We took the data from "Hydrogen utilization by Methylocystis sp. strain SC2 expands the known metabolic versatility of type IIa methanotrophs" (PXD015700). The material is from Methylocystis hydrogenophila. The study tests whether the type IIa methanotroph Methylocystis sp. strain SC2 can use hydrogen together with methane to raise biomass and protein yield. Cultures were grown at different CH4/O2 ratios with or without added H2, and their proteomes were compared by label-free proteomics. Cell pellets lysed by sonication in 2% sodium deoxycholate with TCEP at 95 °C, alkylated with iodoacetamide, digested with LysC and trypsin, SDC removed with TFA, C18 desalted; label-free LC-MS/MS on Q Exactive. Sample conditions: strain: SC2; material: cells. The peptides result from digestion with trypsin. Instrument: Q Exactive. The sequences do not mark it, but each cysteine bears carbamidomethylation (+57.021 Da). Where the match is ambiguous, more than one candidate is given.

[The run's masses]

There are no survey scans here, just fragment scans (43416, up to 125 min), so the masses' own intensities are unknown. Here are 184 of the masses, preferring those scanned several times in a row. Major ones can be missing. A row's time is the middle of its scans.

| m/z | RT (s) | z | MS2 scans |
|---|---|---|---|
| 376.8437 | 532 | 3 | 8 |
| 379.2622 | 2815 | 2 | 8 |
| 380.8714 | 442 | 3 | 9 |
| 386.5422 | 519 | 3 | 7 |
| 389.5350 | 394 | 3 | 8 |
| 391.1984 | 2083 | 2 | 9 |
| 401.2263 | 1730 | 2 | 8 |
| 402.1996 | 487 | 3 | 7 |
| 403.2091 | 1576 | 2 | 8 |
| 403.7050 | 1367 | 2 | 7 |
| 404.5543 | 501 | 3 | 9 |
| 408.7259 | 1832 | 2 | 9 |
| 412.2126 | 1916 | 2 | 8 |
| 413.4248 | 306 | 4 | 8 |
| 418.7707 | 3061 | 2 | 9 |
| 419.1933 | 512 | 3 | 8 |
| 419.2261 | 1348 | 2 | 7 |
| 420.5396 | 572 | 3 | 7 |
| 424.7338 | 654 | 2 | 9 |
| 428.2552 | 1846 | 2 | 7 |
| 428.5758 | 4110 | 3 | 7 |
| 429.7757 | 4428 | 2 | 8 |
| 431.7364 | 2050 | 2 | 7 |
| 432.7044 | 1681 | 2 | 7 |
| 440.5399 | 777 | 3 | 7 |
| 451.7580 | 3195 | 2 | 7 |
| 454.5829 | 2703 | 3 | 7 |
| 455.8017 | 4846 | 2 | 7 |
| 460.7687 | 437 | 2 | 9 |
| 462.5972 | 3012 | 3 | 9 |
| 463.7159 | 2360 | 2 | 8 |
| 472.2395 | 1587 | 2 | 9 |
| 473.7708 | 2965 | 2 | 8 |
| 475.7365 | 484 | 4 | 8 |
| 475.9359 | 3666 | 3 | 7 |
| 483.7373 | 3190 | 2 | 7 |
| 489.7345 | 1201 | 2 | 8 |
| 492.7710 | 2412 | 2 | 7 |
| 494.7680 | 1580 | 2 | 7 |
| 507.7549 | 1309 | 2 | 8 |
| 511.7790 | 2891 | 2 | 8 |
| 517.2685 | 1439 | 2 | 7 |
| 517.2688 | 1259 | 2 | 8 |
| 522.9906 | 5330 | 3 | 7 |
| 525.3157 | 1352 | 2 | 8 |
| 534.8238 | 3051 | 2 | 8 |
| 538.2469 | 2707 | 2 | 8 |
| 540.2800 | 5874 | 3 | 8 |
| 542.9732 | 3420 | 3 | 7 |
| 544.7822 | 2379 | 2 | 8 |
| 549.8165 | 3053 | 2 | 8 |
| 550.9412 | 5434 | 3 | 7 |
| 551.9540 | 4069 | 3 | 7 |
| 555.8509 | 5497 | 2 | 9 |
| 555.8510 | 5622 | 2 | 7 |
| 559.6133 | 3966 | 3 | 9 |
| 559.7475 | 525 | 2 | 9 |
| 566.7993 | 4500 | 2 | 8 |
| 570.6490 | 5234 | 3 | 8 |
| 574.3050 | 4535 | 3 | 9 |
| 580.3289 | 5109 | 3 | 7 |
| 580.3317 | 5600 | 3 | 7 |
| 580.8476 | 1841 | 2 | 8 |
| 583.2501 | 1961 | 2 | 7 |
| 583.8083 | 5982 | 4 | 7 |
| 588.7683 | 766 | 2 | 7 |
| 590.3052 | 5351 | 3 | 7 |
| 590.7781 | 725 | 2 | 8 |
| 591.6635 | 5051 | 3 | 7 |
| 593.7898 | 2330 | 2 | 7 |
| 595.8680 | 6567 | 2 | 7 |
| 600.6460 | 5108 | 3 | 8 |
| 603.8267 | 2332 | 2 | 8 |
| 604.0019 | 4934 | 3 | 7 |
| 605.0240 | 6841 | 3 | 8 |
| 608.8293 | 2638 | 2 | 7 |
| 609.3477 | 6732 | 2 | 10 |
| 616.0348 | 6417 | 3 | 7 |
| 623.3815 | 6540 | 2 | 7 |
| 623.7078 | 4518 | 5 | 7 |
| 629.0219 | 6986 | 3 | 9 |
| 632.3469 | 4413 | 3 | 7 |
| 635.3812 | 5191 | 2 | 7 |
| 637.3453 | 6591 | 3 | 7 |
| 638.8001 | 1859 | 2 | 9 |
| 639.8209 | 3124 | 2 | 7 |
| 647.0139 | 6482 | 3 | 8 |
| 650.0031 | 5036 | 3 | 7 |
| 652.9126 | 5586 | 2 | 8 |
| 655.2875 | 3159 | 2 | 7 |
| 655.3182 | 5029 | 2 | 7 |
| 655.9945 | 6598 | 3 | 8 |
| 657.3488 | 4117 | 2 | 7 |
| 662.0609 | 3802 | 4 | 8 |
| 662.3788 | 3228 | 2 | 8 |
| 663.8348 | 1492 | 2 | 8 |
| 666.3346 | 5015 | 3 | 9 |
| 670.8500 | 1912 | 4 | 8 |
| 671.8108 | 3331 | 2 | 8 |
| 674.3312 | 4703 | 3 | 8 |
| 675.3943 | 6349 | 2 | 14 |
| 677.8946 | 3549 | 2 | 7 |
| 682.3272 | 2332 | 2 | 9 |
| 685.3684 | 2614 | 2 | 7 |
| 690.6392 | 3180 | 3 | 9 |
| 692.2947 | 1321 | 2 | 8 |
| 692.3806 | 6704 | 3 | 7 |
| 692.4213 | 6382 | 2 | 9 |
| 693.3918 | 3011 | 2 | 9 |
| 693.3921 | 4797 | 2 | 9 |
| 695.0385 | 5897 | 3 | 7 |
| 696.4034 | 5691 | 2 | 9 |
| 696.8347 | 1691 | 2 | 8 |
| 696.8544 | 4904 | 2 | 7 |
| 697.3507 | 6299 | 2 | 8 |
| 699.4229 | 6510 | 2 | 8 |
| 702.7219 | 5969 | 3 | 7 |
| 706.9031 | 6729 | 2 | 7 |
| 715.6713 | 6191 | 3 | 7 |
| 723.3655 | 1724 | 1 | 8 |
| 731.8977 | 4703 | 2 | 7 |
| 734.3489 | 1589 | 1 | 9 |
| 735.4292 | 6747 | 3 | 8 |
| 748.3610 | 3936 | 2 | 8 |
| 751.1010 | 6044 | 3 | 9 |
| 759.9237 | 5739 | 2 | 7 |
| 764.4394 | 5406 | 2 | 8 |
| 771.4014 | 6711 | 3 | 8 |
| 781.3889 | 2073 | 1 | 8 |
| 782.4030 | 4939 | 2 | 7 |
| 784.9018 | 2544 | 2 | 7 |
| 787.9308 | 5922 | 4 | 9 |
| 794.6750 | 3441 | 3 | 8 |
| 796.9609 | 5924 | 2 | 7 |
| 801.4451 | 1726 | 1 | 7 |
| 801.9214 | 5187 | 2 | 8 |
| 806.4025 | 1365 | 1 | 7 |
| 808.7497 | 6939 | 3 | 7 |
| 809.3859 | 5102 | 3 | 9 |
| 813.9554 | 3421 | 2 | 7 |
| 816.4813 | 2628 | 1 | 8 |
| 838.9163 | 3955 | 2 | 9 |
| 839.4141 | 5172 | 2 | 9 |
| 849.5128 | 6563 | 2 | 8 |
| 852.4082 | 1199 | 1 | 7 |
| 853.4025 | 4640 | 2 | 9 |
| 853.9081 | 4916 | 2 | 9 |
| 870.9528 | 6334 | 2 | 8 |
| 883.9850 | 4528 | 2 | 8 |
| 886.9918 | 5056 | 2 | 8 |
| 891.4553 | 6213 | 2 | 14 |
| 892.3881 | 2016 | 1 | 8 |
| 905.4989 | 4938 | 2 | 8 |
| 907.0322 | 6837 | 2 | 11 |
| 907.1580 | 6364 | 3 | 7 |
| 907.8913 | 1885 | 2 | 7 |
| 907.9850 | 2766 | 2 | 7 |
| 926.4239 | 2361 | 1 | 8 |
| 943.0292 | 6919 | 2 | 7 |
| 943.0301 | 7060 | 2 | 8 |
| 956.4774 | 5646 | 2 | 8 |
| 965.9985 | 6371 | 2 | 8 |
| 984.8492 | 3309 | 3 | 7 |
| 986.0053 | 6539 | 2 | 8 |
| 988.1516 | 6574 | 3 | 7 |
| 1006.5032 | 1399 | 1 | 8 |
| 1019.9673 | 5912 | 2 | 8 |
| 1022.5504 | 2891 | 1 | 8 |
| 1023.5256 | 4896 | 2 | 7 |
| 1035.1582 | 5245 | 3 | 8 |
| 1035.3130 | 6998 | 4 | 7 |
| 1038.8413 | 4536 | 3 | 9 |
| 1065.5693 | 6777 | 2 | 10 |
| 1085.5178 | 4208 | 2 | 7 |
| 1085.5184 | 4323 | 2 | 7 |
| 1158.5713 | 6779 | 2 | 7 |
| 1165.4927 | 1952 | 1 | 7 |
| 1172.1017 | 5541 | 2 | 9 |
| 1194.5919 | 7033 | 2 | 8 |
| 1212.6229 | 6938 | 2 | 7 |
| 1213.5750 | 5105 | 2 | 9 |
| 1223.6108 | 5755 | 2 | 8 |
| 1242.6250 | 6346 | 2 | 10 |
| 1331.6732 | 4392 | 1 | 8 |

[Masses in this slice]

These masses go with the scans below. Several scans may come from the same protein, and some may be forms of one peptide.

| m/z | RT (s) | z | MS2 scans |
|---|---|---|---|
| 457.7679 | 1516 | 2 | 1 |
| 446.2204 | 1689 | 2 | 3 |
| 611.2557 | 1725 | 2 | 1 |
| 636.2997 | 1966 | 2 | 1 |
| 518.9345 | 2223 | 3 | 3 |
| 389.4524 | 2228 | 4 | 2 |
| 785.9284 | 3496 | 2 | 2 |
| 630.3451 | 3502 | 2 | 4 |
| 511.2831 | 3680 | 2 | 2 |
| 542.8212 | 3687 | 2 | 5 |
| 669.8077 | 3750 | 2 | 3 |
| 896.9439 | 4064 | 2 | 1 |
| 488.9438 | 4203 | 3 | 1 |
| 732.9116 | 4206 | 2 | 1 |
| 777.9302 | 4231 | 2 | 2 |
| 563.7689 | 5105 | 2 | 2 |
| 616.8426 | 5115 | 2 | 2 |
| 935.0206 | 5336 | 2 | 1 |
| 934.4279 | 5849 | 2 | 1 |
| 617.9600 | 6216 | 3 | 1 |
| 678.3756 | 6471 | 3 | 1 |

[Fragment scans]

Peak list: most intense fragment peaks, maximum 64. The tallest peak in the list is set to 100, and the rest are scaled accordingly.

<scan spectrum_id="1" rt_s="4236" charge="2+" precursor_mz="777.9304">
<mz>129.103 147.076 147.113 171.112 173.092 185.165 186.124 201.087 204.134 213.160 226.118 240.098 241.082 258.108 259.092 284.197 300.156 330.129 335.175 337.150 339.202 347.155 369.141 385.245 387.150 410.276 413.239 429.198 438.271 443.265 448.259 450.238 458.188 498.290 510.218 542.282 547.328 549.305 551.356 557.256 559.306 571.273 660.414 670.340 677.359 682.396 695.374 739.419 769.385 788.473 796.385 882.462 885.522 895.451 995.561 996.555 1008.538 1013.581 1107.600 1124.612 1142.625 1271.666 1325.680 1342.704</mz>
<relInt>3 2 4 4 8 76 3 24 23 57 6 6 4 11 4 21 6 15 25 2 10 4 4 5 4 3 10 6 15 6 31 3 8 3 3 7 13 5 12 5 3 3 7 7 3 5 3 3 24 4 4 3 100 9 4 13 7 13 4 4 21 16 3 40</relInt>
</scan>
Marked peaks: 129.103 (y(1)-H2O); 147.113 (y(1)); 171.112 (int. VA); 173.092 (int. AE-CO); 185.165 (a(2)); 186.124 (y(2)-H2O); 201.087 (int. AE); 204.134 (y(2)); 213.160 (b(2)); 226.118 (int. QP); 240.098 (int. EQ-H2O); 241.082 (int. EE-H2O); 258.108 (int. EQ); 259.092 (int. EE); 284.197 (b(3)); 300.156 (int. VAE); 330.129 (int. AEE); 335.175 (y(3)); 339.202 (int. PQL); 369.141 (int. EEQ-H2O); 385.245 (a(4)); 387.150 (int. EEQ); 413.239 (b(4)); 429.198 (int. VAEE); 438.271 (int. PQLV); 443.265 (y(8)++); 448.259 (y(4)); 458.188 (int. AEEQ); 542.282 (b(5)); 547.328 (y(5)); 551.356 (int. PQLVI); 660.414 (y(6)); 670.340 (b(6)); 682.396 (int. PQLVIM); 788.473 (y(7)); 885.522 (y(8)); 895.451 (b(8)); 996.555 (y(9)-NH3); 1008.538 (b(9)); 1013.581 (y(9)); 1107.600 (b(10)); 1124.612 (y(10)-H2O); 1142.625 (y(10)); 1271.666 (y(11)); 1325.680 (y(12)-NH3); 1342.704 (y(12))
First choice: IVAEEQPQLVIMGK
Posterior probability: 99%
Protein: Electron transfer flavoprotein subunit beta (F7D13_09250, A0ABX6EHG5, Methylocystis rosea)

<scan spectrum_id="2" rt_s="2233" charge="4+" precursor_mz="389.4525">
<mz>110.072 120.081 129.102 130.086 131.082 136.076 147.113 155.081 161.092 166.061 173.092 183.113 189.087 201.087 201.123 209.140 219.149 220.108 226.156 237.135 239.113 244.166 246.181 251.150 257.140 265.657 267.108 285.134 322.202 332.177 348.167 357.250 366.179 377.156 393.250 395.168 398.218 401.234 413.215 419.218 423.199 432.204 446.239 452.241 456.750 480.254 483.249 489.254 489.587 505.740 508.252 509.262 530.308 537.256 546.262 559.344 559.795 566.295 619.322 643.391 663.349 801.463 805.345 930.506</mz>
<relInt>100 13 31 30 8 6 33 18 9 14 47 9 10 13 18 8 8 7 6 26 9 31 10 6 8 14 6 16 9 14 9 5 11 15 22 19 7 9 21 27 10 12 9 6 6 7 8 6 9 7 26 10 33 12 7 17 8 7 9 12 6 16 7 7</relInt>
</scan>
Marked peaks: 110.072 (immonium H); 120.081 (immonium F); 129.102 (y(1)-H2O); 130.086 (y(1)-NH3); 147.113 (y(1)); 161.092 (int. TS-CO); 173.092 (a(2)); 189.087 (int. TS); 201.087 (b(2)); 209.140 (int. VH-CO); 237.135 (int. VH); 239.113 (int. HT); 246.181 (y(2)); 251.150 (int. LH); 257.140 (int. HF-CO); 265.657 (y(4)++); 285.134 (int. HF); 322.202 (y(5)++); 348.167 (int. EVH-H2O); 366.179 (int. EVH); 393.250 (y(3)); 398.218 (int. LHF); 401.234 (y(7)++); 419.218 (y(11)+++); 452.241 (y(12)+++); 456.750 (y(8)-H2O++); 530.308 (y(4)); 559.795 (y(10)++); 619.322 (y(11)-H2O++); 643.391 (y(5)); 801.463 (y(7)); 930.506 (y(8))
First choice: AEVHTSEGTLHFVK
Posterior probability: 99%
Protein: Lipoprotein (F7D13_03560, A0ABX6EGD4, Methylocystis rosea)
Probably co-isolated: HEQIVTTLPK, 3+, precursor 389.22. Ions: 244.166 (y(2)); 267.108 (b(2)); 357.250 (y(3)); 395.168 (b(3)); 508.252 (b(4)); 559.344 (y(5))

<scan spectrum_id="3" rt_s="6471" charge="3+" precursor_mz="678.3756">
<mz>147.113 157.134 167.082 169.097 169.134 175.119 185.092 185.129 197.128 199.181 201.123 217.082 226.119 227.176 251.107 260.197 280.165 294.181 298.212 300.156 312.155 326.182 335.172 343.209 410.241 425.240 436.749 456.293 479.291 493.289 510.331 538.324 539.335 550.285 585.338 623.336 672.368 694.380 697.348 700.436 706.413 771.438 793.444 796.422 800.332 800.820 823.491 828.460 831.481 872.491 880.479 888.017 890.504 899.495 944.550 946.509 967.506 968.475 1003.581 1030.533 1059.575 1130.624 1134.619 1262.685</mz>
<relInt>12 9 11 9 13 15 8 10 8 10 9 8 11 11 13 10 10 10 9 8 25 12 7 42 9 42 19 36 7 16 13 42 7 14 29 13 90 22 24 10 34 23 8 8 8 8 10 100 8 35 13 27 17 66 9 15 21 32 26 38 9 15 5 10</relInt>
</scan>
Marked peaks: 167.082 (int. PS-H2O); 169.097 (int. PA); 169.134 (a(2)); 175.119 (y(1)); 185.092 (int. PS); 197.128 (b(2)); 199.181 (int. LI-CO); 201.123 (int. SI); 217.082 (int. SE); 227.176 (int. LI); 312.155 (b(3)); 326.182 (y(3)-NH3); 343.209 (y(3)); 425.240 (b(4)); 456.293 (y(4)); 510.331 (a(5)); 538.324 (b(5)); 585.338 (y(5)); 672.368 (y(6)); 706.413 (b(7)); 771.438 (y(7)); 828.460 (y(8)); 872.491 (b(9)-H2O); 890.504 (b(9)); 899.495 (y(9)); 1003.581 (b(10)); 1030.533 (y(10)); 1134.619 (b(11)); 1262.685 (b(13))
First choice: PVDLIPAPSIMAGVSELPAR
Posterior probability: 99%
Protein: Uncharacterized protein (F7D13_03895, A0ABX6EGZ5, Methylocystis rosea)

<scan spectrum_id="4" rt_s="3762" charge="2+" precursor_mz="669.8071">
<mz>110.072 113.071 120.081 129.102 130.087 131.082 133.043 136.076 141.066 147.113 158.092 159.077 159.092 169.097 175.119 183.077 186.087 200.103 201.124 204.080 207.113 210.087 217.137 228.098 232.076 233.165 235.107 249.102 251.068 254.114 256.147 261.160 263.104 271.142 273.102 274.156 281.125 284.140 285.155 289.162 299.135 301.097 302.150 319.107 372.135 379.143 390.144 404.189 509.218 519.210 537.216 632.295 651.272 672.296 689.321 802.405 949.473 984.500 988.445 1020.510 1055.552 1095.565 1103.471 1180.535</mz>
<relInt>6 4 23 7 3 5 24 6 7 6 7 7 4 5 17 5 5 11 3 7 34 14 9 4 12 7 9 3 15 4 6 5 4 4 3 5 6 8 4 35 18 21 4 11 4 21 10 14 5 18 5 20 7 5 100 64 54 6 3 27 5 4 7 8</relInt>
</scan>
Marked peaks: 120.081 (immonium F); 131.082 (a(2)); 133.043 (immonium C(cam)); 141.066 (b(2)-H2O); 158.092 (y(1)-NH3); 159.077 (b(2)); 175.119 (y(1)); 204.080 (int. CA-CO); 232.076 (int. CA); 233.165 (int. FL-CO); 261.160 (int. FL); 301.097 (b(3)-H2O); 319.107 (b(3)); 372.135 (b(4)-H2O); 379.143 (int. CAF); 390.144 (b(4)); 404.189 (y(3)); 509.218 (a(5)); 519.210 (y(4)); 537.216 (b(5)); 632.295 (y(5)); 672.296 (y(6)-NH3); 689.321 (y(6)); 802.405 (y(7)); 949.473 (y(8)); 1020.510 (y(9)); 1180.535 (y(10))
First choice: GTCAFLGLDNDR
Posterior probability: 99%
Protein: Lipoprotein (F7D13_03560, A0ABX6EGD4, Methylocystis rosea)

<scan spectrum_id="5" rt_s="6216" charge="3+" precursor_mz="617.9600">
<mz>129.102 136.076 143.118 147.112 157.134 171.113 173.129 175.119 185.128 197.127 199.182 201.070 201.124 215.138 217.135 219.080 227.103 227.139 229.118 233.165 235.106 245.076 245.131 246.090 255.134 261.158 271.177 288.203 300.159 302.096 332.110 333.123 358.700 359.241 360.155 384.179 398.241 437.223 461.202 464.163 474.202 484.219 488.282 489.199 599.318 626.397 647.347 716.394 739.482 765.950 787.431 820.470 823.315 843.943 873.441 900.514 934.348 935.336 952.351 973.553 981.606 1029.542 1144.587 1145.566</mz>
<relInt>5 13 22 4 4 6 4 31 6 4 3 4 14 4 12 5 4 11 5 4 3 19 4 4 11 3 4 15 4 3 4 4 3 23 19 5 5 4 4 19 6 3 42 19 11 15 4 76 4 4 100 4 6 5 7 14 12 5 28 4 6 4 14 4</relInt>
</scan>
Marked peaks: 143.118 (int. AV-CO); 157.134 (int. IA-CO); 171.113 (int. AV); 175.119 (y(1)); 185.128 (int. IA); 201.070 (b(2)-H2O); 201.124 (int. VE-CO); 219.080 (b(2)); 229.118 (int. VE); 245.076 (int. DE); 246.090 (int. MN); 271.177 (y(2)-NH3); 288.203 (y(2)); 300.159 (y(5)-H2O++); 332.110 (b(3)-H2O); 333.123 (int. SMN); 358.700 (y(6)++); 359.241 (y(3)); 360.155 (int. PFD); 464.163 (b(4)); 488.282 (y(4)); 489.199 (int. PFDE); 599.318 (y(5)-H2O); 716.394 (y(6)); 787.431 (y(7)); 823.315 (b(7)); 900.514 (y(8)); 934.348 (b(8)-H2O); 935.336 (b(8)-NH3); 952.351 (b(8)); 1144.587 (y(10))
First choice: MSMNPFDEIAVEEALR
Posterior probability: 99%
Protein: Electron transfer flavoprotein subunit beta (F7D13_09250, A0ABX6EHG5, Methylocystis rosea)

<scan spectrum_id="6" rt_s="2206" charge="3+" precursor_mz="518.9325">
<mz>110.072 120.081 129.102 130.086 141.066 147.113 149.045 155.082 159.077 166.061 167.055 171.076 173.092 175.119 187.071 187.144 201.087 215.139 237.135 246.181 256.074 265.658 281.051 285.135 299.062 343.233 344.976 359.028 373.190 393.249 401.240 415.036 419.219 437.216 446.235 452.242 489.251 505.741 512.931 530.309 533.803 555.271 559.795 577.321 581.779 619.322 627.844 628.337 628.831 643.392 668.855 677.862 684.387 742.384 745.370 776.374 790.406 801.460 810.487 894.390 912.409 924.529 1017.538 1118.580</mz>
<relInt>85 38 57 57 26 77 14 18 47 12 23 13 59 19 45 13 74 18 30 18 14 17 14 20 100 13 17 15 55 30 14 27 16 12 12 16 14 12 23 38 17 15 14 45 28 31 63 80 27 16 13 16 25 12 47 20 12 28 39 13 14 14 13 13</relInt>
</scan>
The same neutral mass as scan 2, in a different charge state and at about the same time. Recurring here: scan 2's y(4), y(4)++, y(5), y(7), y(7)++, y(10)++, y(11)+++ and y(12)+++.
Marked peaks: 110.072 (immonium H); 120.081 (immonium F); 129.102 (y(1)-H2O); 130.086 (y(1)-NH3); 141.066 (int. GT-H2O); 147.113 (y(1)); 159.077 (int. GT); 173.092 (a(2)); 187.071 (int. EG); 187.144 (int. TL-CO); 201.087 (b(2)); 215.139 (int. TL); 237.135 (int. VH); 246.181 (y(2)); 265.658 (y(4)++); 285.135 (int. HF); 393.249 (y(3)); 401.240 (y(7)++); 419.219 (y(11)+++); 437.216 (b(4)); 452.242 (y(12)+++); 512.931 (prec-H2O+++); 530.309 (y(4)); 559.795 (y(10)++); 581.779 (b(11)++); 619.322 (y(11)-H2O++); 643.392 (y(5)); 668.855 (y(12)-H2O++); 677.862 (y(12)++); 742.384 (y(13)++); 801.460 (y(7)); 894.390 (b(9)-H2O); 912.409 (b(9)); 1017.538 (y(9)); 1118.580 (y(10))
First choice: AEVHTSEGTLHFVK
Posterior probability: 99%
Protein: Lipoprotein (F7D13_03560, A0ABX6EGD4, Methylocystis rosea)

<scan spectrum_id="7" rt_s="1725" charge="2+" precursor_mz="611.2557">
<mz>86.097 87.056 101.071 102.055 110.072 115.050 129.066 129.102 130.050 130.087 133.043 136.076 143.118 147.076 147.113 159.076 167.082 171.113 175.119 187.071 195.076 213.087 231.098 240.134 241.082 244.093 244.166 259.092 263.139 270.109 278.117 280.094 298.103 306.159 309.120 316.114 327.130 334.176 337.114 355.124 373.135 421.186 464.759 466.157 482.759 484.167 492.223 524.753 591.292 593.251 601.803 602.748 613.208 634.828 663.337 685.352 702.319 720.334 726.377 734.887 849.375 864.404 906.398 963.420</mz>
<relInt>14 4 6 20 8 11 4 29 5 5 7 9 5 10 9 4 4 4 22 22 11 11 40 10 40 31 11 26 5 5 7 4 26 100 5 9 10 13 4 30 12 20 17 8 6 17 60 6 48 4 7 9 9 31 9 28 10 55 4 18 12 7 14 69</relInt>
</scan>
Marked peaks: 87.056 (int. GG-CO); 102.055 (a(1)); 115.050 (int. GG); 143.118 (int. VA-CO); 159.076 (int. EG-CO); 171.113 (int. VA); 175.119 (y(1)); 187.071 (int. EG); 231.098 (a(2)); 241.082 (b(2)-H2O); 244.093 (int. EGG); 259.092 (b(2)); 298.103 (b(3)-H2O); 306.159 (y(2)); 316.114 (b(3)); 355.124 (b(4)-H2O); 373.135 (b(4)); 421.186 (y(3)); 484.167 (b(5)-H2O); 492.223 (y(4)); 591.292 (y(5)); 602.748 (prec-NH3++); 613.208 (b(6)-H2O); 702.319 (y(6)-H2O); 720.334 (y(6)); 849.375 (y(7)); 906.398 (y(8)); 963.420 (y(9))
First choice: EEGGEEVADMR
Posterior probability: 99%
Protein: 3-phosphoshikimate 1-carboxyvinyltransferase (aroA, A0ABX6EFB3, Methylocystis rosea)

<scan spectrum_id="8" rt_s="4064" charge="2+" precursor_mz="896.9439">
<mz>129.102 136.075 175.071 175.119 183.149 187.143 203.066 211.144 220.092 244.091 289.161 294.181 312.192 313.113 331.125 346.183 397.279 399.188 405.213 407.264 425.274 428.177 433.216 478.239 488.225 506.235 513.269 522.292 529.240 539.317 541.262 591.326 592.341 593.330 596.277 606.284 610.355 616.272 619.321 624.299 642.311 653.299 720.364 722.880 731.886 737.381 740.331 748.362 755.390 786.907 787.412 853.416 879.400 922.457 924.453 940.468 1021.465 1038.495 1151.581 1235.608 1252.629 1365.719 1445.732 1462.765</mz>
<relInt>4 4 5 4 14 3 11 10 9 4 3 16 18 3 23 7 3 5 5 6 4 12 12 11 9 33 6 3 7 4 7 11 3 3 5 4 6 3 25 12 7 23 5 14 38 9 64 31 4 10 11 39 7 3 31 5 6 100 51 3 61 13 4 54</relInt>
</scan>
Marked peaks: 136.075 (immonium Y); 175.071 (a(2)); 175.119 (y(1)); 183.149 (int. PL-CO); 203.066 (b(2)); 211.144 (int. PL); 244.091 (int. DQ); 289.161 (y(3)); 294.181 (int. PLT-H2O); 312.192 (int. PLT); 313.113 (b(3)-H2O); 331.125 (b(3)); 346.183 (y(4)); 425.274 (int. PLTI); 428.177 (b(4)); 433.216 (y(5)); 513.269 (a(5)); 539.317 (int. PLTIN); 541.262 (b(5)); 596.277 (y(6)); 610.355 (int. PLTINA); 624.299 (b(6)-H2O); 642.311 (b(6)); 653.299 (y(7)); 722.880 (y(15)-H2O++); 731.886 (y(15)++); 737.381 (b(7)-H2O); 740.331 (y(8)); 755.390 (b(7)); 786.907 (y(16)-H2O++); 787.412 (y(16)-H2O++ isotope); 853.416 (y(9)); 922.457 (b(9)-H2O); 924.453 (y(10)); 940.468 (b(9)); 1021.465 (y(11)-NH3); 1038.495 (y(11)); 1151.581 (y(12)); 1235.608 (y(13)-NH3); 1252.629 (y(13)); 1365.719 (y(14)); 1445.732 (y(15)-NH3); 1462.765 (y(15))
First choice: SDQPLTINAISGYSGGGR
Posterior probability: 99%
Protein: N-acetyl-gamma-glutamyl-phosphate reductase (argC, A0A3G8M4K8, Methylocystis rosea)

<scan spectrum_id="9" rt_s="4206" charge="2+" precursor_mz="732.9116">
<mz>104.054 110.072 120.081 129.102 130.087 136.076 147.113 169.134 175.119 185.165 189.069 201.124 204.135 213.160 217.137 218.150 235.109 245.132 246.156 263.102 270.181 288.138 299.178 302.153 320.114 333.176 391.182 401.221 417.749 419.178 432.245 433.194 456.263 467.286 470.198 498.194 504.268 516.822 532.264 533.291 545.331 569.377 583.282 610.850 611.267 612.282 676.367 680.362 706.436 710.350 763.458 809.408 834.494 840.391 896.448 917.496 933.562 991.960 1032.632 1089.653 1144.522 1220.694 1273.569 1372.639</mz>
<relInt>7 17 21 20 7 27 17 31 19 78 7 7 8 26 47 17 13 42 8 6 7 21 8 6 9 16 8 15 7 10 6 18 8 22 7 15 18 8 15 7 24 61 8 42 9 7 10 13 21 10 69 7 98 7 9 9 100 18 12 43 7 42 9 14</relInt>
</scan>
Marked peaks: 104.054 (immonium M); 110.072 (immonium H); 175.119 (y(1)); 189.069 (int. MG); 217.137 (a(2)); 245.132 (b(2)); 246.156 (y(2)); 270.181 (int. VVA); 288.138 (int. MGV); 417.749 (y(8)++); 419.178 (int. MMGV); 433.194 (b(4)); 467.286 (y(9)++); 504.268 (a(5)); 516.822 (y(10)++); 532.264 (b(5)); 545.331 (y(11)++); 569.377 (y(5)); 610.850 (y(12)++); 676.367 (y(13)++); 706.436 (y(6)); 763.458 (y(7)); 834.494 (y(8)); 896.448 (b(9)); 933.562 (y(9)); 1032.632 (y(10)); 1089.653 (y(11)); 1220.694 (y(12))
First choice: LMMGVVAGHPILAR
Posterior probability: 99%
Protein: 3-phosphoshikimate 1-carboxyvinyltransferase (aroA, A0ABX6EFB3, Methylocystis rosea)
Probably co-isolated: VLSTDGHIVEGNYEFTVDAK, 3+, precursor 732.03. Ions: 147.113 (y(1)); 213.160 (b(2)); 218.150 (y(2)); 333.176 (y(3)); 432.245 (y(4)); 533.291 (y(5)); 680.362 (y(6)); 710.350 (b(7)); 809.408 (y(7))

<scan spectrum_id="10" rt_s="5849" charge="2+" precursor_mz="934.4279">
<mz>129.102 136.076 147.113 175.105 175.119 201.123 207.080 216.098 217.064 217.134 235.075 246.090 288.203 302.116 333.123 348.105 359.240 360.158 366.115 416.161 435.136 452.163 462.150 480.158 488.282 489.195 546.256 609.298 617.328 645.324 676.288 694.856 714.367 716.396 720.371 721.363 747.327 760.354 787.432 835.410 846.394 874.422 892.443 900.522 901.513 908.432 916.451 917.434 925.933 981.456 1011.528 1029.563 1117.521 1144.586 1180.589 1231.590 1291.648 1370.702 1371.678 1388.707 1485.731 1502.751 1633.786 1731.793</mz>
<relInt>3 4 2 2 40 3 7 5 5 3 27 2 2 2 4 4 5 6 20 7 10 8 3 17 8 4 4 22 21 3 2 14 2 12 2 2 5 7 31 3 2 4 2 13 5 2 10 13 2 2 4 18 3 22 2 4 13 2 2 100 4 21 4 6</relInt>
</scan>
Against scan 5, this peptide measures about 15.98 Da heavier. The peaks in common include that scan's y(1), y(2), y(3), y(4), y(6), y(7), y(8) and y(10). Moved by the same mass: that scan's b(4) to 480.158.
Marked peaks: 175.119 (y(1)); 207.080 (a(2)); 217.064 (b(2)-H2O); 235.075 (b(2)); 246.090 (int. MN); 288.203 (y(2)); 302.116 (b(3)-CH4SO); 333.123 (int. SMN); 348.105 (b(3)-H2O); 359.240 (y(3)); 360.158 (int. PFD); 366.115 (b(3)); 416.161 (b(4)-CH4SO); 452.163 (a(4)); 462.150 (b(4)-H2O); 480.158 (b(4)); 488.282 (y(4)); 489.195 (int. PFDE); 617.328 (y(5)); 694.856 (y(12)++); 716.396 (y(6)); 787.432 (y(7)); 900.522 (y(8)); 1029.563 (y(9)); 1144.586 (y(10)); 1291.648 (y(11)); 1370.702 (y(12)-H2O); 1371.678 (y(12)-NH3); 1388.707 (y(12)); 1485.731 (y(13)-NH3); 1502.751 (y(13)); 1633.786 (y(14))
First choice: M(ox)SMNPFDEIAVEEALR
Posterior probability: 99%
Protein: Electron transfer flavoprotein subunit beta (F7D13_09250, A0ABX6EHG5, Methylocystis rosea)

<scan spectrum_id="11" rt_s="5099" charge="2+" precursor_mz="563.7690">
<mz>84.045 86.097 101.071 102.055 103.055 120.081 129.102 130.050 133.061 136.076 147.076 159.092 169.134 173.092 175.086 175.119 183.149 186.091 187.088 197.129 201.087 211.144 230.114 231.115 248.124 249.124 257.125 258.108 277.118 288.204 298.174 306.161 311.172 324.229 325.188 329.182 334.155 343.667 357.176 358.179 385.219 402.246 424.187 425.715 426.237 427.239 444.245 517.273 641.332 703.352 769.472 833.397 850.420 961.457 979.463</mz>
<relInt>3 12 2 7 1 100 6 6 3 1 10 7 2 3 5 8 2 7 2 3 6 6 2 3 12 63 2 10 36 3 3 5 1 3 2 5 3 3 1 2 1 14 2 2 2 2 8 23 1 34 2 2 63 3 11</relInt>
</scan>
Marked peaks: 84.045 (immonium E-H2O); 86.097 (immonium L/I); 102.055 (immonium E); 120.081 (immonium F); 159.092 (immonium W); 175.119 (y(1)); 249.124 (a(2)); 277.118 (b(2)); 288.204 (y(2)); 306.161 (int. FW-CO); 334.155 (int. FW); 343.667 (y(5)-NH3++); 385.219 (y(3)-NH3); 402.246 (y(3)); 424.187 (b(3)); 425.715 (y(6)++); 517.273 (y(4)); 703.352 (y(5)); 833.397 (y(6)-NH3); 850.420 (y(6)); 961.457 (y(7)-H2O); 979.463 (y(7))
First choice: FEFWDNLR
Posterior probability: 99%
Protein: Membrane protein insertase YidC (yidC, A0ABX6EF81, Methylocystis rosea)

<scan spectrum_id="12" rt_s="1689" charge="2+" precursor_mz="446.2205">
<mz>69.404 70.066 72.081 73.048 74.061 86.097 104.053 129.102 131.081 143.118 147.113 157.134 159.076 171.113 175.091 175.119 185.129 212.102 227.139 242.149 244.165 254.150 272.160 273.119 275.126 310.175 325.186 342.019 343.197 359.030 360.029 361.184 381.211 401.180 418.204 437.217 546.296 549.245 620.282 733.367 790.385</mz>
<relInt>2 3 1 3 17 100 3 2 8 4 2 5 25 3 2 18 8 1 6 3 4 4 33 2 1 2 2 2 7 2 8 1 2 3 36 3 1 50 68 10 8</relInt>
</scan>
Marked peaks: 74.061 (a(1)); 86.097 (immonium L/I); 104.053 (immonium M); 131.081 (a(2)); 143.118 (int. GL-CO); 157.134 (int. LA-CO); 159.076 (b(2)); 171.113 (int. GL); 175.119 (y(1)); 185.129 (int. LA); 242.149 (int. GLA); 244.165 (a(3)); 254.150 (b(3)-H2O); 272.160 (b(3)); 273.119 (y(2)-NH3); 275.126 (y(5)++); 325.186 (b(4)-H2O); 343.197 (b(4)); 361.184 (y(3)); 401.180 (y(4)-NH3); 418.204 (y(4)); 437.217 (prec-H2O++); 549.245 (y(5)); 620.282 (y(6)); 733.367 (y(7)); 790.385 (y(8))
First choice: TGLAMGADR
Posterior probability: 99%
Protein: Electron transfer flavoprotein subunit beta (F7D13_09250, A0ABX6EHG5, Methylocystis rosea)

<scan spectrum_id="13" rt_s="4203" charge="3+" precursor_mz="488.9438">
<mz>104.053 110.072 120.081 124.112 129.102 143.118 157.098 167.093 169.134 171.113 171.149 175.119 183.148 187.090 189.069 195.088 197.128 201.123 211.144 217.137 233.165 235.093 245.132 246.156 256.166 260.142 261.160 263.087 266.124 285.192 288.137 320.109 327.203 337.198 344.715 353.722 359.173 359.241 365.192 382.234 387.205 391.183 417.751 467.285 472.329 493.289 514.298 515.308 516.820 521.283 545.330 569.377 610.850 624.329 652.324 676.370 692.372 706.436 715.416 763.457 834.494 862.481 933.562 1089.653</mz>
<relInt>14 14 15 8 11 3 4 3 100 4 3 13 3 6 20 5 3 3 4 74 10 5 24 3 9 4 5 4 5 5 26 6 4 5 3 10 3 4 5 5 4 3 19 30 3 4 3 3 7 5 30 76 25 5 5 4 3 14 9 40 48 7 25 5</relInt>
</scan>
The same neutral mass as scan 9, in a different charge state and at about the same time. The peaks in common include scan 9's y(8)++, y(9), y(9)++, y(10)++, y(11), y(11)++, y(12)++ and y(13)++.
Marked peaks: 104.053 (immonium M); 110.072 (immonium H); 129.102 (int. GV-CO); 143.118 (int. VA-CO); 157.098 (int. GV); 167.093 (int. GH-CO); 171.113 (int. VA); 175.119 (y(1)); 183.148 (int. PI-CO); 189.069 (int. MG); 195.088 (int. GH); 211.144 (int. PI); 217.137 (a(2)); 235.093 (int. MM-CO); 245.132 (b(2)); 246.156 (y(2)); 256.166 (int. GVV); 263.087 (int. MM); 266.124 (int. AGH); 285.192 (y(5)++); 288.137 (int. MGV); 320.109 (int. MMG); 327.203 (int. GVVA); 353.722 (y(6)++); 359.241 (y(3)); 365.192 (int. VAGH); 382.234 (y(7)++); 387.205 (int. MGVV); 417.751 (y(8)++); 467.285 (y(9)++); 472.329 (y(4)); 516.820 (y(10)++); 545.330 (y(11)++); 569.377 (y(5)); 610.850 (y(12)++); 676.370 (y(13)++); 706.436 (y(6)); 763.457 (y(7)); 834.494 (y(8)); 933.562 (y(9)); 1089.653 (y(11))
First choice: LMMGVVAGHPILAR
Posterior probability: 99%
Protein: 3-phosphoshikimate 1-carboxyvinyltransferase (aroA, A0ABX6EFB3, Methylocystis rosea)

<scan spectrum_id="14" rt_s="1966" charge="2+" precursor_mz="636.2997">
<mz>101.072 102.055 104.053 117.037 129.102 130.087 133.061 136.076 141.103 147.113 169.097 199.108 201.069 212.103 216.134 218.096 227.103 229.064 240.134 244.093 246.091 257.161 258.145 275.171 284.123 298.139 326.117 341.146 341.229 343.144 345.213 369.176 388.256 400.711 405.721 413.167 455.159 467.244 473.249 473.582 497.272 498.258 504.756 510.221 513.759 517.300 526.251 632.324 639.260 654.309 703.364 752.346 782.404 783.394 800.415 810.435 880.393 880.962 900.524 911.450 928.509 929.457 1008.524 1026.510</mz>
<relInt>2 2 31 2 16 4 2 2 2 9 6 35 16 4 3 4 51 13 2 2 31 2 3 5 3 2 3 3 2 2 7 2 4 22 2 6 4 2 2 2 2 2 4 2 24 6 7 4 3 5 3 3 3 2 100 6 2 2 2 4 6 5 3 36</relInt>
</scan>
Marked peaks: 101.072 (immonium Q); 102.055 (immonium E); 104.053 (immonium M); 129.102 (y(1)-H2O); 130.087 (y(1)-NH3); 141.103 (int. PA-CO); 147.113 (y(1)); 169.097 (int. PA); 199.108 (int. PE-CO); 212.103 (int. NP); 218.096 (a(2)); 227.103 (int. PE); 229.064 (b(2)-NH3); 246.091 (b(2)); 257.161 (y(2)-H2O); 258.145 (y(2)-NH3); 275.171 (y(2)); 284.123 (int. PAD); 298.139 (int. EPA); 326.117 (b(3)-NH3); 341.146 (int. NPE); 343.144 (b(3)); 388.256 (y(3)); 400.711 (y(7)++); 413.167 (int. EPAD); 455.159 (b(4)-NH3); 504.756 (y(9)-H2O++); 510.221 (int. PEPAD); 513.759 (y(9)++); 517.300 (y(4)); 526.251 (int. PADEI); 632.324 (y(5)); 639.260 (int. PEPADE); 654.309 (int. PADEIQ); 703.364 (y(6)); 782.404 (y(7)-H2O); 783.394 (y(7)-NH3); 800.415 (y(7)); 911.450 (y(8)-H2O); 929.457 (y(8)); 1026.510 (y(9))
First choice: MNPEPADEIQK
Posterior probability: 99%
Protein: Membrane protein insertase YidC (yidC, A0ABX6EF81, Methylocystis rosea)

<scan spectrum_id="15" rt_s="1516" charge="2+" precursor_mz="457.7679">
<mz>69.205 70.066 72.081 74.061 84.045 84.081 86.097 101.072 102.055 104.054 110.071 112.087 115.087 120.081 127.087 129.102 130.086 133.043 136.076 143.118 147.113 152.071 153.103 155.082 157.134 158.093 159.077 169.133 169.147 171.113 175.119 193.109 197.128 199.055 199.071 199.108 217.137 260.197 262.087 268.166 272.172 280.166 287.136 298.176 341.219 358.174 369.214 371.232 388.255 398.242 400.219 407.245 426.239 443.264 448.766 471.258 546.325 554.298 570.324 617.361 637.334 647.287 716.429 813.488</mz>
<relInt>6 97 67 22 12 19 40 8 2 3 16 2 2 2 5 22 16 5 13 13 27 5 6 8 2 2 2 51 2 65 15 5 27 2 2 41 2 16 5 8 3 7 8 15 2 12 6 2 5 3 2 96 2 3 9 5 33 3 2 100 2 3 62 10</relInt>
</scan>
Marked peaks: 70.066 (immonium P); 72.081 (immonium V); 74.061 (a(1)); 84.045 (immonium Q-NH3); 84.081 (immonium K-NH3); 86.097 (immonium L/I); 101.072 (immonium Q); 129.102 (y(1)-H2O); 130.086 (y(1)-NH3); 147.113 (y(1)); 159.077 (int. AS); 169.133 (int. PV-CO); 171.113 (a(2)); 197.128 (int. PV); 199.108 (b(2)); 260.197 (y(2)); 268.166 (int. PVA); 280.166 (b(3)-H2O); 287.136 (int. SAQ); 298.176 (b(3)); 341.219 (a(4)); 358.174 (int. ASAQ); 369.214 (b(4)); 371.232 (y(3)-NH3); 388.255 (y(3)); 398.242 (y(8)-H2O++); 400.219 (int. SAQI); 407.245 (y(8)++); 448.766 (prec-H2O++); 546.325 (y(5)); 617.361 (y(6)); 637.334 (b(7)-H2O); 716.429 (y(7)); 813.488 (y(8))
First choice: TPVASAQIK
Posterior probability: 99%
Protein: 3-phosphoshikimate 1-carboxyvinyltransferase (aroA, A0ABX6EFB3, Methylocystis rosea)

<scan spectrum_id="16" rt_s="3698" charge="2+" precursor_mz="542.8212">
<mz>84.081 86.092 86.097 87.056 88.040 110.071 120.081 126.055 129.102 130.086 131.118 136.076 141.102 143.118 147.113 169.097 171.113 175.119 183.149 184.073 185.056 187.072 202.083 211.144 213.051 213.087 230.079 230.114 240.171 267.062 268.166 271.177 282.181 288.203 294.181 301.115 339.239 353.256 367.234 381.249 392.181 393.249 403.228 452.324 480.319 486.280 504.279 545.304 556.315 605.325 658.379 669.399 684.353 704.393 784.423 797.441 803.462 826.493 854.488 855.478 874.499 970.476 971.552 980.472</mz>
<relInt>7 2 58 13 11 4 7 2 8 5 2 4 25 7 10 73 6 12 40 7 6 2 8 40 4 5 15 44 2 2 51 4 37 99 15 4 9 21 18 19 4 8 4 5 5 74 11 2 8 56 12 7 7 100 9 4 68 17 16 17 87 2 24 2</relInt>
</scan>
Marked peaks: 86.097 (immonium L/I); 88.040 (immonium D); 141.102 (int. PA-CO); 143.118 (int. AV-CO); 169.097 (int. PA); 171.113 (int. AV); 175.119 (y(1)); 183.149 (a(2)); 211.144 (b(2)); 268.166 (int. PAV); 271.177 (y(2)-NH3); 282.181 (b(3)); 288.203 (y(2)); 353.256 (a(4)); 367.234 (int. PAVV); 381.249 (b(4)); 403.228 (y(3)); 452.324 (a(5)); 480.319 (b(5)); 486.280 (y(9)++); 504.279 (y(4)); 605.325 (y(5)); 704.393 (y(6)); 797.441 (b(8)); 803.462 (y(7)); 874.499 (y(8)); 971.552 (y(9))
First choice: LPAVVTTDLR
Posterior probability: 99%
Protein: Electron transfer flavoprotein subunit beta (F7D13_09250, A0ABX6EHG5, Methylocystis rosea)

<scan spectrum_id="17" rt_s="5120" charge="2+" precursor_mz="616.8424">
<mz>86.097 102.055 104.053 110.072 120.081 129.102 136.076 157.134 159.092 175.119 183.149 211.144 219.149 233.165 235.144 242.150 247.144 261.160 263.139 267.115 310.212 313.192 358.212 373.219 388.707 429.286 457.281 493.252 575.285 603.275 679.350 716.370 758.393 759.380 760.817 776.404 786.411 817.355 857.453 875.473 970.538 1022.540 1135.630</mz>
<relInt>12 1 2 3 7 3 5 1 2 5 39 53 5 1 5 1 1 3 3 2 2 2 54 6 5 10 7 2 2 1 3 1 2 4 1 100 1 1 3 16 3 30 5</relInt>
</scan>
Marked peaks: 86.097 (immonium L/I); 120.081 (immonium F); 175.119 (y(1)); 183.149 (a(2)); 211.144 (b(2)); 219.149 (int. FV-CO); 233.165 (int. LF-CO); 247.144 (int. FV); 261.160 (int. LF); 358.212 (b(3)); 388.707 (y(7)++); 429.286 (a(4)); 457.281 (b(4)); 493.252 (y(4)); 679.350 (y(6)); 758.393 (y(7)-H2O); 759.380 (y(7)-NH3); 776.404 (y(7)); 875.473 (y(8)); 1022.540 (y(9)); 1135.630 (y(10))
First choice: PLFVPSVGNFR
Posterior probability: 99%
Protein: N-acetyl-gamma-glutamyl-phosphate reductase (argC, A0A3G8M4K8, Methylocystis rosea)

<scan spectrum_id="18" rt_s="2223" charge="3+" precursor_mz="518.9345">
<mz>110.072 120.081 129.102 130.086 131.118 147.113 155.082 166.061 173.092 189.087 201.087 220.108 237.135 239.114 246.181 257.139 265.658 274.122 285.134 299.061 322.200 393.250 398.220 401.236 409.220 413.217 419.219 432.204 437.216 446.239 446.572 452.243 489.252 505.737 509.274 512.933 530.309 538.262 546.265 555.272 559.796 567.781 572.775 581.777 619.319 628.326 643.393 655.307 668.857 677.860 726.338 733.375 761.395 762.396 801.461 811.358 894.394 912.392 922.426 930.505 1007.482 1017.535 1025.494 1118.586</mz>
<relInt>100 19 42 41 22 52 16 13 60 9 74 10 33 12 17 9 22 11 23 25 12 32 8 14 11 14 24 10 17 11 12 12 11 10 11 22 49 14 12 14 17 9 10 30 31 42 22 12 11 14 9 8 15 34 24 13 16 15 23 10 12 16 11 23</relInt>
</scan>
The same neutral mass as scan 2, at another charge and at about the same time. The peaks in common include that scan's y(5), y(5)++, y(7), y(7)++, y(8), y(10)++, y(11)+++ and y(12)+++.
Marked peaks: 110.072 (immonium H); 120.081 (immonium F); 129.102 (y(1)-H2O); 130.086 (y(1)-NH3); 147.113 (y(1)); 173.092 (a(2)); 189.087 (int. TS); 201.087 (b(2)); 237.135 (int. VH); 239.114 (int. HT); 246.181 (y(2)); 257.139 (int. HF-CO); 265.658 (y(4)++); 285.134 (int. HF); 322.200 (y(5)++); 393.250 (y(3)); 398.220 (int. LHF); 401.236 (y(7)++); 409.220 (a(4)); 419.219 (y(11)+++); 437.216 (b(4)); 452.243 (y(12)+++); 509.274 (y(9)++); 512.933 (prec-H2O+++); 530.309 (y(4)); 538.262 (b(5)); 559.796 (y(10)++); 572.775 (b(11)-H2O++); 581.777 (b(11)++); 619.319 (y(11)-H2O++); 628.326 (y(11)++); 643.393 (y(5)); 655.307 (b(12)++); 668.857 (y(12)-H2O++); 677.860 (y(12)++); 733.375 (y(13)-H2O++); 801.461 (y(7)); 811.358 (b(8)); 894.394 (b(9)-H2O); 930.505 (y(8)); 1007.482 (b(10)-H2O); 1017.535 (y(9)); 1025.494 (b(10)); 1118.586 (y(10))
First choice: AEVHTSEGTLHFVK
Posterior probability: 99%
Protein: Lipoprotein (F7D13_03560, A0ABX6EGD4, Methylocystis rosea)

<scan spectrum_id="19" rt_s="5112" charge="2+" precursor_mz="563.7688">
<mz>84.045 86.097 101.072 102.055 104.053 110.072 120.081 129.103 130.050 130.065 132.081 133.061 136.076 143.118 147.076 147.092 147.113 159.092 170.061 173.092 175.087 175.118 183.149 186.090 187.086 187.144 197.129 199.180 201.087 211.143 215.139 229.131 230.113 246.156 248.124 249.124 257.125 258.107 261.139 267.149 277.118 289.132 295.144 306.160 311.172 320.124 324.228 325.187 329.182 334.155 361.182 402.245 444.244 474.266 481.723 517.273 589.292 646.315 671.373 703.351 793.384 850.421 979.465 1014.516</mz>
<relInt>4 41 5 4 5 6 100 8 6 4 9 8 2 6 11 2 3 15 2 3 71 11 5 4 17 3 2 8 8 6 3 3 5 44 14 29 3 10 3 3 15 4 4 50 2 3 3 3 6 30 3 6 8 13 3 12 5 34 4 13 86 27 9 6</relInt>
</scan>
Same precursor as scan 11 and at about the same time. The peaks in common include that scan's b(2), y(1), y(3), y(4), y(5), y(6) and y(7).
Marked peaks: 84.045 (immonium E-H2O); 86.097 (immonium L/I); 102.055 (immonium E); 120.081 (immonium F); 159.092 (immonium W); 175.118 (y(1)); 249.124 (a(2)); 277.118 (b(2)); 402.245 (y(3)); 481.723 (y(7)-NH3++); 517.273 (y(4)); 703.351 (y(5)); 850.421 (y(6)); 979.465 (y(7))
First choice: FEFWDNLR
Posterior probability: 99%
Protein: Membrane protein insertase YidC (yidC, A0ABX6EF81, Methylocystis rosea)

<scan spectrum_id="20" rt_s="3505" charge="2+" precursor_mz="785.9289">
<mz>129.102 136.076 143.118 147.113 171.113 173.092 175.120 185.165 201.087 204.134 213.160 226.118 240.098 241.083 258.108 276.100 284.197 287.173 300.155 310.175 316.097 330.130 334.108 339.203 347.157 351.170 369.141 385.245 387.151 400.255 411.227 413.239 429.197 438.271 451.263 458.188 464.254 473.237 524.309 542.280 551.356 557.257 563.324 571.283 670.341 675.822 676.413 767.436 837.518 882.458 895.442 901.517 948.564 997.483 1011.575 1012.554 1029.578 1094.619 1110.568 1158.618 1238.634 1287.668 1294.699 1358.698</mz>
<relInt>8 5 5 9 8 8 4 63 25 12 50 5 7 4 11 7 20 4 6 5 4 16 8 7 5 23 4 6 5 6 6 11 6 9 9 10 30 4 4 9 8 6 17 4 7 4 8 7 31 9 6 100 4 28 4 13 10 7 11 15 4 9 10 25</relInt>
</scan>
Compared with scan 1, this peptide measures about 16.00 Da heavier. The peaks in common include that scan's b(2), b(3), b(4), b(5), b(6), y(1) and y(2). Shifted by that mass: that scan's y(3) to 351.170, y(4) to 464.254, y(5) to 563.324, y(6) to 676.413, y(8) to 901.517.
Marked peaks: 129.102 (y(1)-H2O); 143.118 (int. VA-CO); 147.113 (y(1)); 171.113 (int. VA); 173.092 (int. AE-CO); 185.165 (a(2)); 201.087 (int. AE); 204.134 (y(2)); 213.160 (b(2)); 226.118 (int. QP); 240.098 (int. EQ-H2O); 258.108 (int. EQ); 284.197 (b(3)); 287.173 (y(3)-CH4SO); 300.155 (int. VAE); 330.130 (int. AEE); 339.203 (int. PQL); 351.170 (y(3)); 369.141 (int. EEQ-H2O); 385.245 (a(4)); 387.151 (int. EEQ); 400.255 (y(4)-CH4SO); 413.239 (b(4)); 429.197 (int. VAEE); 438.271 (int. PQLV); 451.263 (y(8)++); 458.188 (int. AEEQ); 464.254 (y(4)); 542.280 (b(5)); 551.356 (int. PQLVI); 563.324 (y(5)); 670.341 (b(6)); 676.413 (y(6)); 837.518 (y(8)-CH4SO); 901.517 (y(8)); 1012.554 (y(9)-NH3); 1029.578 (y(9)); 1094.619 (y(10)-CH4SO); 1158.618 (y(10)); 1287.668 (y(11)); 1294.699 (y(12)-CH4SO); 1358.698 (y(12))
First choice: IVAEEQPQLVIM(ox)GK
Posterior probability: 99%
Protein: Electron transfer flavoprotein subunit beta (F7D13_09250, A0ABX6EHG5, Methylocystis rosea)

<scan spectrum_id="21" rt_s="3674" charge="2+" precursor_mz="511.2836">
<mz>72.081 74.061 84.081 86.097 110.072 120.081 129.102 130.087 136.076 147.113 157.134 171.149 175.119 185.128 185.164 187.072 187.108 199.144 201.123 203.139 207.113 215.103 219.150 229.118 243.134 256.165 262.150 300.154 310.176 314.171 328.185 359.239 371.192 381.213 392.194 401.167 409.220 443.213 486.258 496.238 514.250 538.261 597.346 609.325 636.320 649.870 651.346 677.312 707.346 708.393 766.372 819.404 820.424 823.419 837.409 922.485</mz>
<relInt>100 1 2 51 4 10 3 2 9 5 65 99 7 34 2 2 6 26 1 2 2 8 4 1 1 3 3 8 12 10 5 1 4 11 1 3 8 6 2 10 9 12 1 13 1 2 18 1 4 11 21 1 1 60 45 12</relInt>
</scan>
Marked peaks: 72.081 (immonium V); 84.081 (immonium K-NH3); 86.097 (immonium L/I); 129.102 (y(1)-H2O); 130.087 (y(1)-NH3); 136.076 (immonium Y); 147.113 (y(1)); 171.149 (a(2)); 187.072 (int. DA); 187.108 (int. VD-CO); 199.144 (b(2)); 201.123 (int. LD-CO); 215.103 (int. VD); 229.118 (int. LD); 300.154 (int. LDA); 310.176 (y(2)); 314.171 (b(3)); 328.185 (int. DVL); 381.213 (y(3)); 443.213 (int. DVLD); 496.238 (y(4)); 609.325 (y(5)); 708.393 (y(6)); 823.419 (y(7)); 922.485 (y(8))
First choice: VVDVLDAYK
Posterior probability: 99%
Protein: Membrane protein insertase YidC (yidC, A0ABX6EF81, Methylocystis rosea)
Probably co-isolated: ALADLEFSR, 2+, precursor 511.27. Ions: 175.119 (y(1)); 185.128 (b(2)); 256.165 (b(3)); 262.150 (y(2)); 371.192 (b(4)); 409.220 (y(3)); 538.261 (y(4)); 651.346 (y(5)); 766.372 (y(6)); 837.409 (y(7))

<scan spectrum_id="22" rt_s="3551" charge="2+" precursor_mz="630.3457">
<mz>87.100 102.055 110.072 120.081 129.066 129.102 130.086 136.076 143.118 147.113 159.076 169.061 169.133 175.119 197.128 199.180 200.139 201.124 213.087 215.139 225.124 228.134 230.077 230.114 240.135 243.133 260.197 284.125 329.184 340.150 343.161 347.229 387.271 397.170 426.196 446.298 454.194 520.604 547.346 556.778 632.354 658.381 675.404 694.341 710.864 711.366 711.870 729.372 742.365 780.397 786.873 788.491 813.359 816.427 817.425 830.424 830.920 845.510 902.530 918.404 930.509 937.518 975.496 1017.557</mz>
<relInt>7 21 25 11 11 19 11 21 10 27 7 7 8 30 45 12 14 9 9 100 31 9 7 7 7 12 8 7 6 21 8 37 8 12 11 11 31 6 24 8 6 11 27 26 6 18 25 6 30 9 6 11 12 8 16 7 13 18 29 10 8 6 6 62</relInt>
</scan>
Marked peaks: 102.055 (a(1)); 129.102 (y(1)-H2O); 130.086 (y(1)-NH3); 147.113 (y(1)); 201.124 (int. TV); 215.139 (a(2)); 225.124 (b(2)-H2O); 228.134 (int. GGL); 230.077 (int. DGG); 230.114 (int. QT); 243.133 (b(2)); 260.197 (y(2)); 329.184 (int. QTV); 340.150 (b(3)-H2O); 343.161 (int. IDGG); 347.229 (y(3)); 397.170 (b(4)-H2O); 446.298 (y(4)); 454.194 (b(5)-H2O); 547.346 (y(5)); 658.381 (y(6)-NH3); 675.404 (y(6)); 788.491 (y(7)); 845.510 (y(8)); 902.530 (y(9)); 1017.557 (y(10))
First choice: EIDGGLQTVSLK
Posterior probability: 99%
Protein: Electron transfer flavoprotein subunit beta (F7D13_09250, A0ABX6EHG5, Methylocystis rosea)

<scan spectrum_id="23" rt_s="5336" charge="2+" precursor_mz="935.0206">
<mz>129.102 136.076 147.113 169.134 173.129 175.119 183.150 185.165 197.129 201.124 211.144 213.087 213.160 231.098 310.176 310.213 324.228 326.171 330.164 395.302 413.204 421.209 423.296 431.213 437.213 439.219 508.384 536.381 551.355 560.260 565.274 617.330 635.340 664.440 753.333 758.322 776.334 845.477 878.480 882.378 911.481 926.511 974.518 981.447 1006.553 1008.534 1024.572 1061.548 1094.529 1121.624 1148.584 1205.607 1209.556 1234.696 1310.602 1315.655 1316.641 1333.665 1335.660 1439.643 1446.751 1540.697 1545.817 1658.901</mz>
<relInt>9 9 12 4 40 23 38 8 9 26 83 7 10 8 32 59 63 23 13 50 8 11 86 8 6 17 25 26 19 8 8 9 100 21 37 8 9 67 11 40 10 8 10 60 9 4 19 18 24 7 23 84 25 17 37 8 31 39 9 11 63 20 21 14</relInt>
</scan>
Marked peaks: 129.102 (y(1)-H2O); 136.076 (immonium Y); 147.113 (y(1)); 169.134 (int. PV-CO); 183.150 (a(2)); 185.165 (int. LV-CO); 197.129 (int. PV); 211.144 (b(2)); 213.160 (int. LV); 310.176 (y(2)); 310.213 (int. PLV); 324.228 (b(3)); 326.171 (int. PVE); 395.302 (a(4)); 421.209 (y(3)-H2O); 423.296 (b(4)); 439.219 (y(3)); 508.384 (a(5)); 536.381 (b(5)); 551.355 (int. PLVLQ); 617.330 (y(5)-H2O); 635.340 (y(5)); 664.440 (b(6)); 845.477 (y(7)); 878.480 (y(16)++); 926.511 (prec-NH3++); 974.518 (y(8)); 1006.553 (b(10)-H2O); 1024.572 (b(10)); 1061.548 (y(9)); 1121.624 (b(11)); 1148.584 (y(10)); 1205.607 (y(11)); 1234.696 (b(12)); 1315.655 (y(12)-H2O); 1316.641 (y(12)-NH3); 1333.665 (y(12)); 1446.751 (y(13)); 1545.817 (y(14)); 1658.901 (y(15))
First choice: LPLVLQGSSEPLPVEYK
Posterior probability: 99%
Protein: 3-phosphoshikimate 1-carboxyvinyltransferase (aroA, A0ABX6EFB3, Methylocystis rosea)

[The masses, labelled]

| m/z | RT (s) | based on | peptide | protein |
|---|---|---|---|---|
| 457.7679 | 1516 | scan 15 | TPVASAQIK | aroA |
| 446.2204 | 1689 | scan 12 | TGLAMGADR | Electron transfer flavoprotein subunit beta (A0ABX6EHG5) |
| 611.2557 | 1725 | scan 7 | EEGGEEVADMR | aroA |
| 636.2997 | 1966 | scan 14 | MNPEPADEIQK | yidC |
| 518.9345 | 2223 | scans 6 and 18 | AEVHTSEGTLHFVK | Lipoprotein (A0ABX6EGD4) |
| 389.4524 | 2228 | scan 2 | AEVHTSEGTLHFVK | Lipoprotein (A0ABX6EGD4) |
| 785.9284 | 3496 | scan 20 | IVAEEQPQLVIM(ox)GK | Electron transfer flavoprotein subunit beta (A0ABX6EHG5) |
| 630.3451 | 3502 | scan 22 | EIDGGLQTVSLK | Electron transfer flavoprotein subunit beta (A0ABX6EHG5) |
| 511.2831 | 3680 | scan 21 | VVDVLDAYK | yidC |
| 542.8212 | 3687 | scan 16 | LPAVVTTDLR | Electron transfer flavoprotein subunit beta (A0ABX6EHG5) |
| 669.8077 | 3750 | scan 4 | GTCAFLGLDNDR | Lipoprotein (A0ABX6EGD4) |
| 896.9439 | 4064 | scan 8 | SDQPLTINAISGYSGGGR | argC |
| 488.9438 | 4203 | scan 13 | LMMGVVAGHPILAR | aroA |
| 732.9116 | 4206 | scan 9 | LMMGVVAGHPILAR | aroA |
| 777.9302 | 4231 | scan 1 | IVAEEQPQLVIMGK | Electron transfer flavoprotein subunit beta (A0ABX6EHG5) |
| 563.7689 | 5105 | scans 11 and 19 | FEFWDNLR | yidC |
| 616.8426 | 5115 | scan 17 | PLFVPSVGNFR | argC |
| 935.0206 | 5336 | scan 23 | LPLVLQGSSEPLPVEYK | aroA |
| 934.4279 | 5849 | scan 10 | M(ox)SMNPFDEIAVEEALR | Electron transfer flavoprotein subunit beta (A0ABX6EHG5) |
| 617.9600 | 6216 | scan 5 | MSMNPFDEIAVEEALR | Electron transfer flavoprotein subunit beta (A0ABX6EHG5) |
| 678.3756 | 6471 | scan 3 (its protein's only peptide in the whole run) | PVDLIPAPSIMAGVSELPAR | Uncharacterized protein (A0ABX6EGZ5) (rests on one peptide) |

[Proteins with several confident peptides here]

- Scans 1, 5, 10, 12, 16, 20 and 22: 5 peptides of Electron transfer flavoprotein subunit beta (F7D13_09250, A0ABX6EHG5, Methylocystis rosea). These scans cover residues 33-48, 74-82, 104-117 and 158-179 of its 248 residues.
- Scans 2, 4, 6 and 18: 2 peptides of Lipoprotein (F7D13_03560, A0ABX6EGD4, Methylocystis rosea). These scans cover residues 95-106 and 111-124 of its 137 residues.
- Scans 7, 9, 13, 15 and 23: 4 peptides of 3-phosphoshikimate 1-carboxyvinyltransferase (aroA, A0ABX6EFB3, Methylocystis rosea). These scans cover residues 110-123, 158-183 and 301-311 of its 448 residues.
- Scans 8 and 17: 2 peptides of N-acetyl-gamma-glutamyl-phosphate reductase (argC, A0A3G8M4K8, Methylocystis rosea). These scans cover residues 144-161 and 200-210 of its 315 residues.
- Scans 11, 14, 19 and 21: 3 peptides of Membrane protein insertase YidC (yidC, A0ABX6EF81, Methylocystis rosea). These scans cover residues 325-333, 523-533 and 580-587 of its 593 residues.